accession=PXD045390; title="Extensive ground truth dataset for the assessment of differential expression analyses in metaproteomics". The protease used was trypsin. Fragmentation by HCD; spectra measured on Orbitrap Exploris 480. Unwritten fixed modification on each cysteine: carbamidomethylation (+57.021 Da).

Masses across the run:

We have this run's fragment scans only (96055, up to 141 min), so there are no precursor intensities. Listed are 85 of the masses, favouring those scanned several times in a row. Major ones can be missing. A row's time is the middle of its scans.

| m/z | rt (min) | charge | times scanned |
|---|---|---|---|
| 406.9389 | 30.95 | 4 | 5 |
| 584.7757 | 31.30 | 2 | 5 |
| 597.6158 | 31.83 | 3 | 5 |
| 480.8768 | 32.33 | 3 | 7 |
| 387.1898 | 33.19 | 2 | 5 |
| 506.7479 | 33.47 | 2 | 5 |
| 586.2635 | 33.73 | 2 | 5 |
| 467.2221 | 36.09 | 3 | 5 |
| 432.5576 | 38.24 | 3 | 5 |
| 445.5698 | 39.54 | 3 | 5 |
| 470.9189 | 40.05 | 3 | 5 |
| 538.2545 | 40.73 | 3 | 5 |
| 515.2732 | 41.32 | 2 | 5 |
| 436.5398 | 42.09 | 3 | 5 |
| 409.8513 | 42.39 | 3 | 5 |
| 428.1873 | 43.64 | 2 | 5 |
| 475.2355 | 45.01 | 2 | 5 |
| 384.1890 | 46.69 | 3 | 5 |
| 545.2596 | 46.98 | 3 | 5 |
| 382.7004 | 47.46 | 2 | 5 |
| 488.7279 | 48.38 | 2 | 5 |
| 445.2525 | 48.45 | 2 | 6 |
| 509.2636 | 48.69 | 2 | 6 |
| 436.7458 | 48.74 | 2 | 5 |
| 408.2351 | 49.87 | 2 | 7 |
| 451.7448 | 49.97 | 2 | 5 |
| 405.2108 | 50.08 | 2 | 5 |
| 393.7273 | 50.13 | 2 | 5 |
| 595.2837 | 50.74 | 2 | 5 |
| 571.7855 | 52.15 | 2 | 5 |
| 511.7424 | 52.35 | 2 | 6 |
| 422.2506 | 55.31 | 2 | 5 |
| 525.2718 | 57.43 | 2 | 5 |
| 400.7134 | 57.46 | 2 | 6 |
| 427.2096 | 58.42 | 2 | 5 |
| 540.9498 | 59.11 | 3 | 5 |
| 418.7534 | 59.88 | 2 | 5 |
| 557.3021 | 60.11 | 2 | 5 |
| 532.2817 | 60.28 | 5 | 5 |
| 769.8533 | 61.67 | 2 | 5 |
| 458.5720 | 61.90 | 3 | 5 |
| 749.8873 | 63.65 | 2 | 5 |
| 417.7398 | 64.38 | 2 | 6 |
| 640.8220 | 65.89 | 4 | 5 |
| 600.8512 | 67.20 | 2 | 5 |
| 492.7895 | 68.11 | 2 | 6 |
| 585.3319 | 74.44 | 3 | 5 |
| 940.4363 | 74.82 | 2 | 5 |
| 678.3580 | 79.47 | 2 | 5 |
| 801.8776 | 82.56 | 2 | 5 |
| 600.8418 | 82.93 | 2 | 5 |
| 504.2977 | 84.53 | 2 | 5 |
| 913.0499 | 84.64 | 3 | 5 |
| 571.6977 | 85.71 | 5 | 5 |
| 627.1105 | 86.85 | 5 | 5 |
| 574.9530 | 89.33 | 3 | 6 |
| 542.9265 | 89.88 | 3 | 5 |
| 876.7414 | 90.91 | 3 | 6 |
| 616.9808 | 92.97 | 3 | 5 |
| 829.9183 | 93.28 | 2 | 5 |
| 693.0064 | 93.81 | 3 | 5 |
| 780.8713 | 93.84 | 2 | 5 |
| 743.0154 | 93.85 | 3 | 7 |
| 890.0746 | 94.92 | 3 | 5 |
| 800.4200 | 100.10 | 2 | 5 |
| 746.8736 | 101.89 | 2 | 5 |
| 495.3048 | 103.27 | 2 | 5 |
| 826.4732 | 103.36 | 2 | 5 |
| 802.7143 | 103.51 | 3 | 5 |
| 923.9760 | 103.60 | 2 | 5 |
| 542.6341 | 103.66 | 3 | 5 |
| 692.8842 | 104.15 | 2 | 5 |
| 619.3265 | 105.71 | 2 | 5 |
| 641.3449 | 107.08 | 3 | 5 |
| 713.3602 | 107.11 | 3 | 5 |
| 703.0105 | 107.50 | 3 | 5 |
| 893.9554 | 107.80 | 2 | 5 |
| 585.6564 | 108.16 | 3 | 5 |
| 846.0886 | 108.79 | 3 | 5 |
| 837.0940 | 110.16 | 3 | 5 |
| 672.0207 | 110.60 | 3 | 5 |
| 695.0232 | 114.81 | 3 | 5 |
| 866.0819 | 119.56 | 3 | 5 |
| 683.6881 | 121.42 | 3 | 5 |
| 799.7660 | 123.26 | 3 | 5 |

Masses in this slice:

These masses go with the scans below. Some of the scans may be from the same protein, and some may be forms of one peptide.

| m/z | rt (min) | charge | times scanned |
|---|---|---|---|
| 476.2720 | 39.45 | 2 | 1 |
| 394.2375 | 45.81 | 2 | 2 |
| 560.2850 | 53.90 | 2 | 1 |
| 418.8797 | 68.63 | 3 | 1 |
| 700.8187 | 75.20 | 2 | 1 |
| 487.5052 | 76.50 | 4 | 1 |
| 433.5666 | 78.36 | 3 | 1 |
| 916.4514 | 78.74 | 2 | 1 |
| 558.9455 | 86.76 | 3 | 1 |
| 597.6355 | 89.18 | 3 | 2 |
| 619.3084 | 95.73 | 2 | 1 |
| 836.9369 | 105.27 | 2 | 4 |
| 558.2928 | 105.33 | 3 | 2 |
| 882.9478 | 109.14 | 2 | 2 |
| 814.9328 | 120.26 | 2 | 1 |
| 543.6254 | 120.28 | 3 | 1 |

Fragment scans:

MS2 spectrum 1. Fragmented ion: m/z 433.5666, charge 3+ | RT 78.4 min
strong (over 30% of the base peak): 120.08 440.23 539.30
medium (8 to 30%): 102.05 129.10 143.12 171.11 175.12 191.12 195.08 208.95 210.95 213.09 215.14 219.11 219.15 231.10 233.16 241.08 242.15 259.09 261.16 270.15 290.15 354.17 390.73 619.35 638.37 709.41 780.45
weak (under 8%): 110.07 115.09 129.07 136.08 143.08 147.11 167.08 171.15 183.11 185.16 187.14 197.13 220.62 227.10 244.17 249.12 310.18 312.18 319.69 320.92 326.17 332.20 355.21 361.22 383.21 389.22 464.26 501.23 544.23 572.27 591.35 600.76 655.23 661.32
Proposed peptide: EELFAAVVGAHR - 0.99
Labelled peaks: 102.05 a1 | 110.07 H immonium | 115.09 AA-CO internal | 120.08 F immonium | 129.07 GA internal | 143.08 AA internal | 143.12 AV-CO internal | 171.11 AV internal | 175.12 y1 | 191.12 FA-CO internal | 219.11 FA internal | 220.62 y4 2+ | 231.10 a2 | 233.16 LF-CO internal | 241.08 b2-H2O | 242.15 AAV internal | 259.09 b2 | 261.16 LF internal | 270.15 y5 2+ | 290.15 FAA internal | 312.18 y2 | 319.69 y6 2+ | 332.20 LFA internal | 354.17 b3-H2O | 355.21 y7 2+ | 383.21 y3 | 389.22 FAAV internal | 390.73 y8 2+ | 440.23 y4 | 464.26 y9 2+ | 501.23 b4-H2O | 539.30 y5 | 572.27 b5-H2O | 638.37 y6 | 661.32 b6 | 709.41 y7 | 780.45 y8

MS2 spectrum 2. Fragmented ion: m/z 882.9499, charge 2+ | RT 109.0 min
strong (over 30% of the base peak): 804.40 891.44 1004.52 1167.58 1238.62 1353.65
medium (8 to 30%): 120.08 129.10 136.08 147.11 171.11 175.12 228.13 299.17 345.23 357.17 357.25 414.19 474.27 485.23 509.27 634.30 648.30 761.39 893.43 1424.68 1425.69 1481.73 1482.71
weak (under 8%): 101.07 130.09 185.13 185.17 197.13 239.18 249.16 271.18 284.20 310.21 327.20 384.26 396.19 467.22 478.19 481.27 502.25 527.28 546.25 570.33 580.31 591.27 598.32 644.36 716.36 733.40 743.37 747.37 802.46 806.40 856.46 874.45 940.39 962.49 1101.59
Proposed peptide: IGLGADAYISGICEGIR - 0.99
Labelled peaks: 136.08 Y immonium | 171.11 b2 | 175.12 y1 | 228.13 GLG internal | 271.18 y2-NH3 | 284.20 b3 | 299.17 GLGA internal | 345.23 y3 | 357.17 LGAD internal | 474.27 y4 | 509.27 b6-H2O | 527.28 b6 | 570.33 a7 | 580.31 b7-H2O | 598.32 b7 | 634.30 y5 | 743.37 b8-H2O | 761.39 b8 | 804.40 y7 | 856.46 b9-H2O | 891.44 y8 | 1004.52 y9 | 1167.58 y10 | 1238.62 y11 | 1353.65 y12 | 1424.68 y13 | 1425.69 y13 isotope

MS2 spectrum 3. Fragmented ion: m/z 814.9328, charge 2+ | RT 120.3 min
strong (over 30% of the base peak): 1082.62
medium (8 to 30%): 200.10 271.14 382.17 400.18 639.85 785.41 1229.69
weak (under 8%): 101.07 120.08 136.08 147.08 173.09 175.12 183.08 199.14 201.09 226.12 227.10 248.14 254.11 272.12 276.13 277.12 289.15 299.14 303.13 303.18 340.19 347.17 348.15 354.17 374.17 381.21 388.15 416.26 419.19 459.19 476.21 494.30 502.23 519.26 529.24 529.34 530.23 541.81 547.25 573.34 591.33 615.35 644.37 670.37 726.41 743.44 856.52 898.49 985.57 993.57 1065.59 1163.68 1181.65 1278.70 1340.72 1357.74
Proposed peptide: EAAQFPELVDILQR - 0.99
Labelled peaks: 101.07 Q immonium | 120.08 F immonium | 173.09 a2 | 175.12 y1 | 183.08 b2-H2O | 200.10 AQ internal | 201.09 b2 | 227.10 PE internal | 248.14 QF-CO internal | 254.11 b3-H2O | 271.14 AAQ internal | 272.12 b3 | 276.13 QF internal | 303.18 y2 | 340.19 PEL internal | 347.17 AQF internal | 374.17 FPE internal | 382.17 b4-H2O | 400.18 b4 | 416.26 y3 | 502.23 QFPE internal | 519.26 a5 | 529.24 b5-H2O | 529.34 y4 | 541.81 y9 2+ | 547.25 b5 | 615.35 y10 2+ | 644.37 y5 | 670.37 y11-H2O 2+ | 726.41 y6-NH3 | 743.44 y6 | 856.52 y7 | 985.57 y8 | 1065.59 y9-NH3 | 1082.62 y9 | 1229.69 y10 | 1340.72 y11-NH3 | 1357.74 y11
Probably co-isolated: VVASLQGAPLGVAPPSVLPDISPTR (3+), giving 199.14 b2 | 573.34 y5 | 785.41 y7 | 898.49 y8 | 993.57 b11 | 1163.68 b13 | 1181.65 y11 | 1278.70 y12

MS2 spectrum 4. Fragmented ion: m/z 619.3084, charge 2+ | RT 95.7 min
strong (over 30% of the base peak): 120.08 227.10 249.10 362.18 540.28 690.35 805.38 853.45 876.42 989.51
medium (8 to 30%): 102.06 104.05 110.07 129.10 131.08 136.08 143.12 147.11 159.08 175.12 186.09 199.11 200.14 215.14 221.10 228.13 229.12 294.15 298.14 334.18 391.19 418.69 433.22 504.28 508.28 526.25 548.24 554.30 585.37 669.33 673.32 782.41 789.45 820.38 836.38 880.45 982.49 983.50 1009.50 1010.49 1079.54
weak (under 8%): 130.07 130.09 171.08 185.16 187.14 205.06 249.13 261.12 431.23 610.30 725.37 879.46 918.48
Proposed peptide: [-17.0265]-QHLADWLSER - 0.90
Labelled peaks: 102.06 E immonium | 110.07 H immonium | 175.12 y1 | 221.10 a2 | 249.10 b2 | 334.18 a3 | 362.18 b3 | 391.19 y3 | 433.22 b4 | 504.28 y4 | 548.24 b5 | 610.30 parent-H2O 2+ | 690.35 y5 | 805.38 y6 | 876.42 y7 | 989.51 y8
Probably co-isolated: SAPEALDFIM[+15.9949]K (2+), giving 147.11 y1 | 159.08 b2 | 294.15 y2 | 554.30 y4 | 669.33 y5 | 782.41 y6 | 853.45 y7 | 982.49 y8 | 1079.54 y9

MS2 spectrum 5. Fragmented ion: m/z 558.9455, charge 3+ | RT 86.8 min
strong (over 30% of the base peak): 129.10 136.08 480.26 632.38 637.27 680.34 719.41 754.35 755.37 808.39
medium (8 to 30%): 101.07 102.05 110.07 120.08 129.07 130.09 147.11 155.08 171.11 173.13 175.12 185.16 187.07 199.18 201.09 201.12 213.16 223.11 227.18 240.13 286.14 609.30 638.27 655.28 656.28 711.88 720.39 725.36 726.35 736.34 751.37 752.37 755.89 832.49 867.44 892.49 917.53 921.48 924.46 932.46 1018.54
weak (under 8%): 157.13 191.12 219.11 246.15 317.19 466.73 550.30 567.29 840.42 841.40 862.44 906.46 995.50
Proposed peptide: HFGPESVIGAAEYAAR - 0.99
Labelled peaks: 101.07 GA-CO internal | 102.05 E immonium | 110.07 H immonium | 120.08 F immonium | 129.07 GA internal | 136.08 Y immonium | 155.08 GP internal | 171.11 IG internal | 175.12 y1 | 185.16 VI-CO internal | 201.09 AE internal | 213.16 VI internal | 246.15 y2 | 317.19 y3 | 480.26 y4 | 609.30 y5 | 637.27 b6-H2O | 655.28 b6 | 680.34 y6 | 726.35 a7 | 736.34 b7-H2O | 751.37 y7 | 754.35 b7 | 808.39 y8 | 867.44 b8 | 921.48 y9 | 924.46 b9 | 995.50 b10

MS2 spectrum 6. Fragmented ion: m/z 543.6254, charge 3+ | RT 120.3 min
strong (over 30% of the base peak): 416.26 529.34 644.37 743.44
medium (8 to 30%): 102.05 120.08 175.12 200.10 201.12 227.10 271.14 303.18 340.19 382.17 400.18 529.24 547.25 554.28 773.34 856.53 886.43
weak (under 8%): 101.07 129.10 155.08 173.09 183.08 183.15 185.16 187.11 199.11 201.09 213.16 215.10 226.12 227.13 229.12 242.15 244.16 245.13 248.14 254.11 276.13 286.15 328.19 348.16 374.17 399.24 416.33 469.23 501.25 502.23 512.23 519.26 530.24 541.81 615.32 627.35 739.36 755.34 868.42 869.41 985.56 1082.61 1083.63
Same neutral mass as scan 3, at another charge and at about the same time. Recurring here: scan 3's y3, y4, y5, y6, y7, y8, y9 and y9 2+.
Proposed peptide: EAAQFPELVDILQR - 0.99
Labelled peaks: 101.07 Q immonium | 102.05 a1 | 120.08 F immonium | 173.09 a2 | 175.12 y1 | 183.08 b2-H2O | 185.16 LV-CO internal | 187.11 VD-CO internal | 199.11 PE-CO internal | 200.10 AQ internal | 201.09 b2 | 201.12 DI-CO internal | 213.16 LV internal | 215.10 VD internal | 227.10 PE internal | 229.12 DI internal | 242.15 LQ internal | 245.13 FP internal | 248.14 QF-CO internal | 254.11 b3-H2O | 271.14 AAQ internal | 276.13 QF internal | 286.15 y2-NH3 | 303.18 y2 | 328.19 LVD internal | 340.19 PEL internal | 374.17 FPE internal | 382.17 b4-H2O | 399.24 y3-NH3 | 400.18 b4 | 416.26 y3 | 502.23 QFPE internal | 519.26 a5 | 529.24 b5-H2O | 529.34 y4 | 541.81 y9 2+ | 547.25 b5 | 554.28 PELVD internal | 644.37 y5 | 743.44 y6 | 755.34 b7-H2O | 773.34 b7 | 856.53 y7 | 868.42 b8-H2O | 869.41 b8-NH3 | 886.43 b8 | 985.56 y8 | 1082.61 y9

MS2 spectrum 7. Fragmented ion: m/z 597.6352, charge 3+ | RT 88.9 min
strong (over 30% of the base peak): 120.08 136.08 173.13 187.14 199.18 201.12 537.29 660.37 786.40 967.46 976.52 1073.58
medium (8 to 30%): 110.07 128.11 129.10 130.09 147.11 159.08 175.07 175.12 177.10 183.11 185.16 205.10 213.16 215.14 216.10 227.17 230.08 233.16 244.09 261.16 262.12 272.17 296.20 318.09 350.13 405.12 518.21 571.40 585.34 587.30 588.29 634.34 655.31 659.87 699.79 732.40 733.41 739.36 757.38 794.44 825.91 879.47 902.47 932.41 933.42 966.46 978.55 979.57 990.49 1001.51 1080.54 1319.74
Proposed peptide: VTISSDDPPFFHTSLK - 0.99
Labelled peaks: 110.07 H immonium | 120.08 F immonium | 129.10 y1-H2O | 130.09 y1-NH3 | 147.11 y1 | 173.13 a2 | 183.11 b2-H2O | 201.12 b2 | 296.20 b3-H2O | 318.09 SDD internal | 405.12 SSDD internal | 537.29 y9 2+ | 585.34 y5 | 732.40 y6 | 739.36 y13 2+ | 879.47 y7 | 976.52 y8 | 1073.58 y9

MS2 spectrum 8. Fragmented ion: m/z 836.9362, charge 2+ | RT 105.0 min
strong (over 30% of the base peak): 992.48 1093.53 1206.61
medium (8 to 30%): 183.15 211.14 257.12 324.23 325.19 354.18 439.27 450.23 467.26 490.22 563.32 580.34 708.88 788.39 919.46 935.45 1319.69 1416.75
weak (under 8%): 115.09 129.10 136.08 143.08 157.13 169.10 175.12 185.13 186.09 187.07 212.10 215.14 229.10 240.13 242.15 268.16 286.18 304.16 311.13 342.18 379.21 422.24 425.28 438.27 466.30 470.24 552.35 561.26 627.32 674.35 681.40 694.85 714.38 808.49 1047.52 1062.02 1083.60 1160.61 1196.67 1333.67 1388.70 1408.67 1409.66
Proposed peptide: AANPLITGFNLAGEER - 0.99
Labelled peaks: 115.09 a2 | 143.08 b2 | 157.13 LA-CO internal | 175.12 y1 | 183.15 PL-CO internal | 185.13 LA internal | 186.09 AN internal | 187.07 GE internal | 211.14 PL internal | 212.10 NP internal | 215.14 IT internal | 242.15 LAG internal | 257.12 b3 | 304.16 y2 | 324.23 PLI internal | 325.19 NPL internal | 354.18 b4 | 425.28 PLIT internal | 438.27 NPLI internal | 439.27 a5 | 450.23 b5-NH3 | 467.26 b5 | 490.22 y4 | 552.35 a6 | 561.26 y5 | 563.32 b6-NH3 | 580.34 b6 | 674.35 y6 | 681.40 b7 | 708.88 y13 2+ | 788.39 y7 | 935.45 y8 | 992.48 y9 | 1093.53 y10 | 1206.61 y11 | 1319.69 y12 | 1416.75 y13

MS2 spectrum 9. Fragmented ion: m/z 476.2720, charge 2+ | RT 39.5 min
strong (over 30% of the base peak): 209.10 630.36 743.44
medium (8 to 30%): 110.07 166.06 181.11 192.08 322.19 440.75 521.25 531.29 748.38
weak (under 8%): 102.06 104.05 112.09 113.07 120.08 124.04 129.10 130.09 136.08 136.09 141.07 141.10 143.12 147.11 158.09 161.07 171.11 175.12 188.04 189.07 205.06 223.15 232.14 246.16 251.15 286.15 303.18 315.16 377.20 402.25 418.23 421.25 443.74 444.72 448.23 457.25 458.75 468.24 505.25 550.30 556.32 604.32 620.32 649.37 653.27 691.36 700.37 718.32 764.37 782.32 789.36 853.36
Proposed peptide: AHIVEVAGR - 0.99
Labelled peaks: 102.06 E immonium | 110.07 H immonium | 112.09 R-NH3 immonium | 143.12 VA-CO internal | 158.09 y1-NH3 | 171.11 VA internal | 175.12 y1 | 181.11 a2 | 209.10 b2 | 223.15 HI-CO internal | 232.14 y2 | 251.15 HI internal | 286.15 y3-NH3 | 303.18 y3 | 322.19 b3 | 402.25 y4 | 421.25 b4 | 440.75 y8 2+ | 531.29 y5 | 550.30 b5 | 630.36 y6 | 649.37 b6 | 743.44 y7

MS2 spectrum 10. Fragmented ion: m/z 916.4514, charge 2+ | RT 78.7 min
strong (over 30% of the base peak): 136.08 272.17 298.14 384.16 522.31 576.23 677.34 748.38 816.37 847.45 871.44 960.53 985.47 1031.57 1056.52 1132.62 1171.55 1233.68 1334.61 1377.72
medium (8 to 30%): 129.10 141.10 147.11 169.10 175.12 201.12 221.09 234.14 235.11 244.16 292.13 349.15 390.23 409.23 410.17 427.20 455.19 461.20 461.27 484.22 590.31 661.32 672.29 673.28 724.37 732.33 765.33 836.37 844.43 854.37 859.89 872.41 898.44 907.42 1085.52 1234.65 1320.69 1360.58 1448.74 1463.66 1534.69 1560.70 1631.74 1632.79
Proposed peptide: YGYAGSTTAIVASEAGVSK - 0.90
Labelled peaks: 129.10 y1-H2O | 136.08 Y immonium | 147.11 y1 | 221.09 b2 | 234.14 y2 | 235.11 YA internal | 292.13 GYA internal | 349.15 GYAG internal | 384.16 b3 | 390.23 y4 | 427.20 a4 | 455.19 b4 | 461.27 y5 | 590.31 y6 | 677.34 y7 | 748.38 y8 | 847.45 y9 | 854.37 b9-H2O | 960.53 y10 | 1031.57 y11 | 1132.62 y12 | 1233.68 y13 | 1320.69 y14 | 1377.72 y15 | 1448.74 y16
Probably co-isolated: LSPAEYDANFSDLHPR (2+), giving 175.12 y1 | 201.12 b2 | 272.17 y2 | 409.23 y3 | 522.31 y4 | 661.32 b6 | 724.37 y6 | 871.44 y7 | 1056.52 y9 | 1171.55 y10 | 1334.61 y11 | 1463.66 y12 | 1534.69 y13 | 1560.70 b14 | 1631.74 y14

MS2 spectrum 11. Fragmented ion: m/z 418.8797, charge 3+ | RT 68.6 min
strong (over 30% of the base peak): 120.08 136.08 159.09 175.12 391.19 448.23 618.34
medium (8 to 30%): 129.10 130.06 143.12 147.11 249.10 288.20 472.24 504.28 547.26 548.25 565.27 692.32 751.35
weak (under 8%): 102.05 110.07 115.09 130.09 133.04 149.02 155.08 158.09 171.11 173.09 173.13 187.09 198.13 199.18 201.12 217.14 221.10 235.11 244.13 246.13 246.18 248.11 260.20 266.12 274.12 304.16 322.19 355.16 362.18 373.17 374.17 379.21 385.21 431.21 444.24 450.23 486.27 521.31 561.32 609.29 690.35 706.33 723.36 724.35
Relative to scan 4, this peptide measures about 17.02 Da heavier. The peaks in common include that scan's y1, y3, y4 and y5.
Proposed peptide: QHLADWLSER - 0.99
Labelled peaks: 102.05 E immonium | 110.07 H immonium | 158.09 y1-NH3 | 159.09 W immonium | 173.13 LS-CO internal | 175.12 y1 | 201.12 LS internal | 244.13 y4-NH3 2+ | 248.11 b2-H2O | 249.10 b2-NH3 | 266.12 b2 | 304.16 y2 | 322.19 HLA internal | 362.18 b3-NH3 | 374.17 y3-NH3 | 379.21 b3 | 391.19 y3 | 486.27 y4-H2O | 504.28 y4 | 547.26 b5-H2O | 548.25 b5-NH3 | 565.27 b5 | 690.35 y5 | 751.35 b6
Probably co-isolated: DKEVYGICLR (3+), giving 288.20 y2 | 373.17 b3 | 448.23 y3 | 472.24 b4 | 561.32 y4 | 618.34 y5 | 692.32 b6

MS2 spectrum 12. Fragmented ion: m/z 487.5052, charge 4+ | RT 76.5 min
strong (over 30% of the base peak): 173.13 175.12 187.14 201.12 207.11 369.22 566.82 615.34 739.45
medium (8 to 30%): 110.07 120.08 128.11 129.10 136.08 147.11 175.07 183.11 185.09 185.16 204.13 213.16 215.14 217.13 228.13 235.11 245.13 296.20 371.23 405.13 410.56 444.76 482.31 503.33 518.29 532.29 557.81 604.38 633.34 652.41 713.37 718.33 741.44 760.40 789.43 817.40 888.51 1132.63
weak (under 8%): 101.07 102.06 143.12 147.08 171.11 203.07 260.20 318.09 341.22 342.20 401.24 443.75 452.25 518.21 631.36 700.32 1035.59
Compared with scan 7, the neutral mass is about 156.11 Da heavier. Shared peaks include that scan's b2. Shifted by that mass, divided by the ion's charge: that scan's y5 to 741.44 (y6 here), y6 to 888.51 (y7 here), y8 to 1132.63 (y9 here), y9 2+ to 615.34 (y10 2+ here), y13 2+ to 817.40 (y14 2+ here).
Proposed peptide: VTISSDDPPFFHTSLKR - 0.99
Labelled peaks: 110.07 H immonium | 120.08 F immonium | 147.08 SS-CO internal | 173.13 a2 | 175.07 SS internal | 175.12 y1 | 183.11 b2-H2O | 187.14 TI-CO internal | 201.12 b2 | 203.07 SD internal | 215.14 TI internal | 217.13 PF-CO internal | 245.13 PF internal | 296.20 b3-H2O | 318.09 SDD internal | 371.23 y6 2+ | 401.24 b4 | 405.13 SSDD internal | 410.56 y10 3+ | 444.76 y7 2+ | 503.33 y4 | 518.29 y8 2+ | 557.81 y9-H2O 2+ | 566.82 y9 2+ | 604.38 y5 | 615.34 y10 2+ | 700.32 b7-H2O | 718.33 b7 | 741.44 y6 | 817.40 y14 2+ | 888.51 y7 | 1132.63 y9

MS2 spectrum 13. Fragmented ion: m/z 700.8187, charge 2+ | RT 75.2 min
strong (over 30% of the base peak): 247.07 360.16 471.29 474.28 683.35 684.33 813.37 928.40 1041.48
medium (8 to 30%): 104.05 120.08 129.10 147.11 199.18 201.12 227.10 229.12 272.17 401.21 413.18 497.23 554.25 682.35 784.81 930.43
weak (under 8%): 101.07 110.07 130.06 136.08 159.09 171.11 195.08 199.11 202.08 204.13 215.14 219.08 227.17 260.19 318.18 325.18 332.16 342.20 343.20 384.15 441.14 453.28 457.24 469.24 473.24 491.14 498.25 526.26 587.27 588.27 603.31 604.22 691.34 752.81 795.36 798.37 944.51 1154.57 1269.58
Proposed peptide: MDIIDEPADEPR - 0.99
Labelled peaks: 104.05 M immonium | 199.11 EP-CO internal | 199.18 II-CO internal | 201.12 DI-CO internal | 219.08 a2 | 227.10 EP internal | 227.17 II internal | 229.12 DI internal | 247.07 b2 | 272.17 y2 | 332.16 a3 | 342.20 DII internal | 360.16 b3 | 401.21 y3 | 473.24 b4 | 588.27 b5 | 684.33 y6 | 795.36 y7-H2O | 813.37 y7 | 928.40 y8 | 1041.48 y9 | 1154.57 y10 | 1269.58 y11

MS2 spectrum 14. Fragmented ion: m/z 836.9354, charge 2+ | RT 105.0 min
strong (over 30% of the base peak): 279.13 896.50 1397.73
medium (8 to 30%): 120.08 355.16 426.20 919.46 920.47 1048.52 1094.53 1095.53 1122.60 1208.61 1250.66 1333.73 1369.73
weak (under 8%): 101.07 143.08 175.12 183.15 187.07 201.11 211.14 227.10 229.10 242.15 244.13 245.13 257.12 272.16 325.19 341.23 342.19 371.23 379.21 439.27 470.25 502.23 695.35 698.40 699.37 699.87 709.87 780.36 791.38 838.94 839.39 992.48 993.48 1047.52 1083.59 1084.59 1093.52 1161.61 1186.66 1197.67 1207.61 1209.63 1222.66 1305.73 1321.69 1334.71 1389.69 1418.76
Same precursor as scan 8 and at about the same time. The peaks in common include scan 8's b2, b3, y1, y9 and y10.
Proposed peptide: AANPLITGFNLAGEER - 0.90
Labelled peaks: 120.08 F immonium | 143.08 b2 | 175.12 y1 | 257.12 b3 | 699.87 y13-H2O 2+ | 992.48 y9 | 1093.52 y10 | 1222.66 b13-H2O

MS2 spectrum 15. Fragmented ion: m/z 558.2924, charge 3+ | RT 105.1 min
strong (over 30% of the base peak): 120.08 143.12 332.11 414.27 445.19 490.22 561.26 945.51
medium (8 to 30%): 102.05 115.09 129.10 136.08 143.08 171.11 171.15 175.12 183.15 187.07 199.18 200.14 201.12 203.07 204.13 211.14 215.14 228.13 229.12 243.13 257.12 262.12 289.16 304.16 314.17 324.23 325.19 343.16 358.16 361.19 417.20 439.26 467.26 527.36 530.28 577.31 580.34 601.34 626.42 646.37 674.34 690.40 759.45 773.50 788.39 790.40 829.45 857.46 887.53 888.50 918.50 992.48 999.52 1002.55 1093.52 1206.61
The same neutral mass as scan 14, in a different charge state and at about the same time. Recurring here: scan 14's b2, b3, y1, y9 and y10.
Proposed peptide: AANPLITGFNLAGEER - 0.99
Labelled peaks: 102.05 E immonium | 115.09 a2 | 120.08 F immonium | 143.08 b2 | 175.12 y1 | 257.12 b3 | 304.16 y2 | 324.23 PLI internal | 325.19 NPL internal | 439.26 a5 | 467.26 b5 | 490.22 y4 | 561.26 y5 | 580.34 b6 | 674.34 y6 | 788.39 y7 | 992.48 y9 | 999.52 b10 | 1093.52 y10 | 1206.61 y11
Probably co-isolated: GIGEITALWR (2+), giving 171.11 b2 | 228.13 b3 | 646.37 y5 | 759.45 y6 | 945.51 y8

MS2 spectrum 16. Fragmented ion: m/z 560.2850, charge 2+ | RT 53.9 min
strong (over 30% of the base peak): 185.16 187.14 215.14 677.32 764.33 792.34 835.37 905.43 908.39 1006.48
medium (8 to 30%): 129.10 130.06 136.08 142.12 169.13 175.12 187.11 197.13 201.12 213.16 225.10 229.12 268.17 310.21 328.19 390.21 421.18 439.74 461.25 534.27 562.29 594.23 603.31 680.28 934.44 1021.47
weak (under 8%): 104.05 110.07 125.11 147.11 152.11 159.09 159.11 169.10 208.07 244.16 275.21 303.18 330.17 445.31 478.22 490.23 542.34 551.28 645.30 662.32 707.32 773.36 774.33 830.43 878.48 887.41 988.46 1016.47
Proposed peptide: LTLDDTASGAR - 0.99
Labelled peaks: 175.12 y1 | 187.14 a2 | 197.13 b2-H2O | 201.12 LD-CO internal | 215.14 b2 | 229.12 LD internal | 303.18 y3 | 310.21 b3-H2O | 330.17 TLD internal | 390.21 y4 | 461.25 y5 | 551.28 parent-H2O 2+ | 562.29 y6 | 677.32 y7 | 774.33 y8-H2O | 792.34 y8 | 887.41 y9-H2O | 905.43 y9 | 988.46 y10-H2O | 1006.48 y10

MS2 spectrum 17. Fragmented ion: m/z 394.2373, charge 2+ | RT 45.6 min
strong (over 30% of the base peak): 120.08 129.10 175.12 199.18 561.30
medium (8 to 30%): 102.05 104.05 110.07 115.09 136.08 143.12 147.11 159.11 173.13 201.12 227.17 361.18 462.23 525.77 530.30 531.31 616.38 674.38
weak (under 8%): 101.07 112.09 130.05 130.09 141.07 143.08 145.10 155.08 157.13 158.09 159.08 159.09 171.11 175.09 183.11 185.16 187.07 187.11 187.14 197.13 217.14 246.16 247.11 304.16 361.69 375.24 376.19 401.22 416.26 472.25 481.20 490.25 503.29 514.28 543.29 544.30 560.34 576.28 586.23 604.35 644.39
Proposed peptide: LIVTGER - 0.95
Labelled peaks: 102.05 E immonium | 112.09 R-NH3 immonium | 158.09 y1-NH3 | 175.12 y1 | 199.18 a2 | 227.17 b2 | 304.16 y2 | 361.18 y3 | 462.23 y4 | 543.29 y5-H2O | 561.30 y5 | 674.38 y6

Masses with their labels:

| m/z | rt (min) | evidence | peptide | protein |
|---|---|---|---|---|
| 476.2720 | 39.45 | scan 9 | AHIVEVAGR | TetR family transcriptional regulator (Q1M537) |
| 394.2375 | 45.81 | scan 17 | LIVTGER | RL0206 (or a close relative) |
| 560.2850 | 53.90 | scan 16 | LTLDDTASGAR | TetR family transcriptional regulator (Q1M537) |
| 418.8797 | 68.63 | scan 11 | QHLADWLSER | TetR family transcriptional regulator (Q1M537) |
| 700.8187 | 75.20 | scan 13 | MDIIDEPADEPR | TetR family transcriptional regulator (Q1M537) |
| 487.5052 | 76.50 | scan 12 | VTISSDDPPFFHTSLKR | RL0206 |
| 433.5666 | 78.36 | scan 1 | EELFAAVVGAHR | TetR family transcriptional regulator (Q1M537) |
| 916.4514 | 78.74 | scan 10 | YGYAGSTTAIVASEAGVSK | TetR family transcriptional regulator (Q1M537) |
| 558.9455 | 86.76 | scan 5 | HFGPESVIGAAEYAAR | RL0206 |
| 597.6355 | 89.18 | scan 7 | VTISSDDPPFFHTSLK | RL0206 |
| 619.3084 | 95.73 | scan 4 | [-17.0265]-QHLADWLSER | TetR family transcriptional regulator (Q1M537) |
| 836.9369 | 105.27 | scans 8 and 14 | AANPLITGFNLAGEER | RL0206 |
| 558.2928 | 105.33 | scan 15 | AANPLITGFNLAGEER | RL0206 |
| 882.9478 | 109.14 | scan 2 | IGLGADAYISGICEGIR | RL0206 (or a close relative) |
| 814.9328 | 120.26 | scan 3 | EAAQFPELVDILQR | TetR family transcriptional regulator (Q1M537) |
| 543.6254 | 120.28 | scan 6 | EAAQFPELVDILQR | TetR family transcriptional regulator (Q1M537) |

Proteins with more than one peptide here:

- Scans 1, 3, 4, 6, 9, 10, 11, 13 and 16: 7 peptides of TetR family transcriptional regulator (pRL120066, Q1M537, Rhizobium johnstonii). These scans cover residues 1-12, 27-35, 40-58, 69-80, 125-138, 146-155 and 161-171 of its 215 residues.
- Scans 2, 5, 7, 8, 12, 14, 15 and 17: 6 peptides of Adenine deaminase (RL0206, Q1MMV7, Rhizobium johnstonii). These scans cover residues 99-115, 127-165 and 265-281 of its 322 residues. 2 of the peptides could also come from a close relative.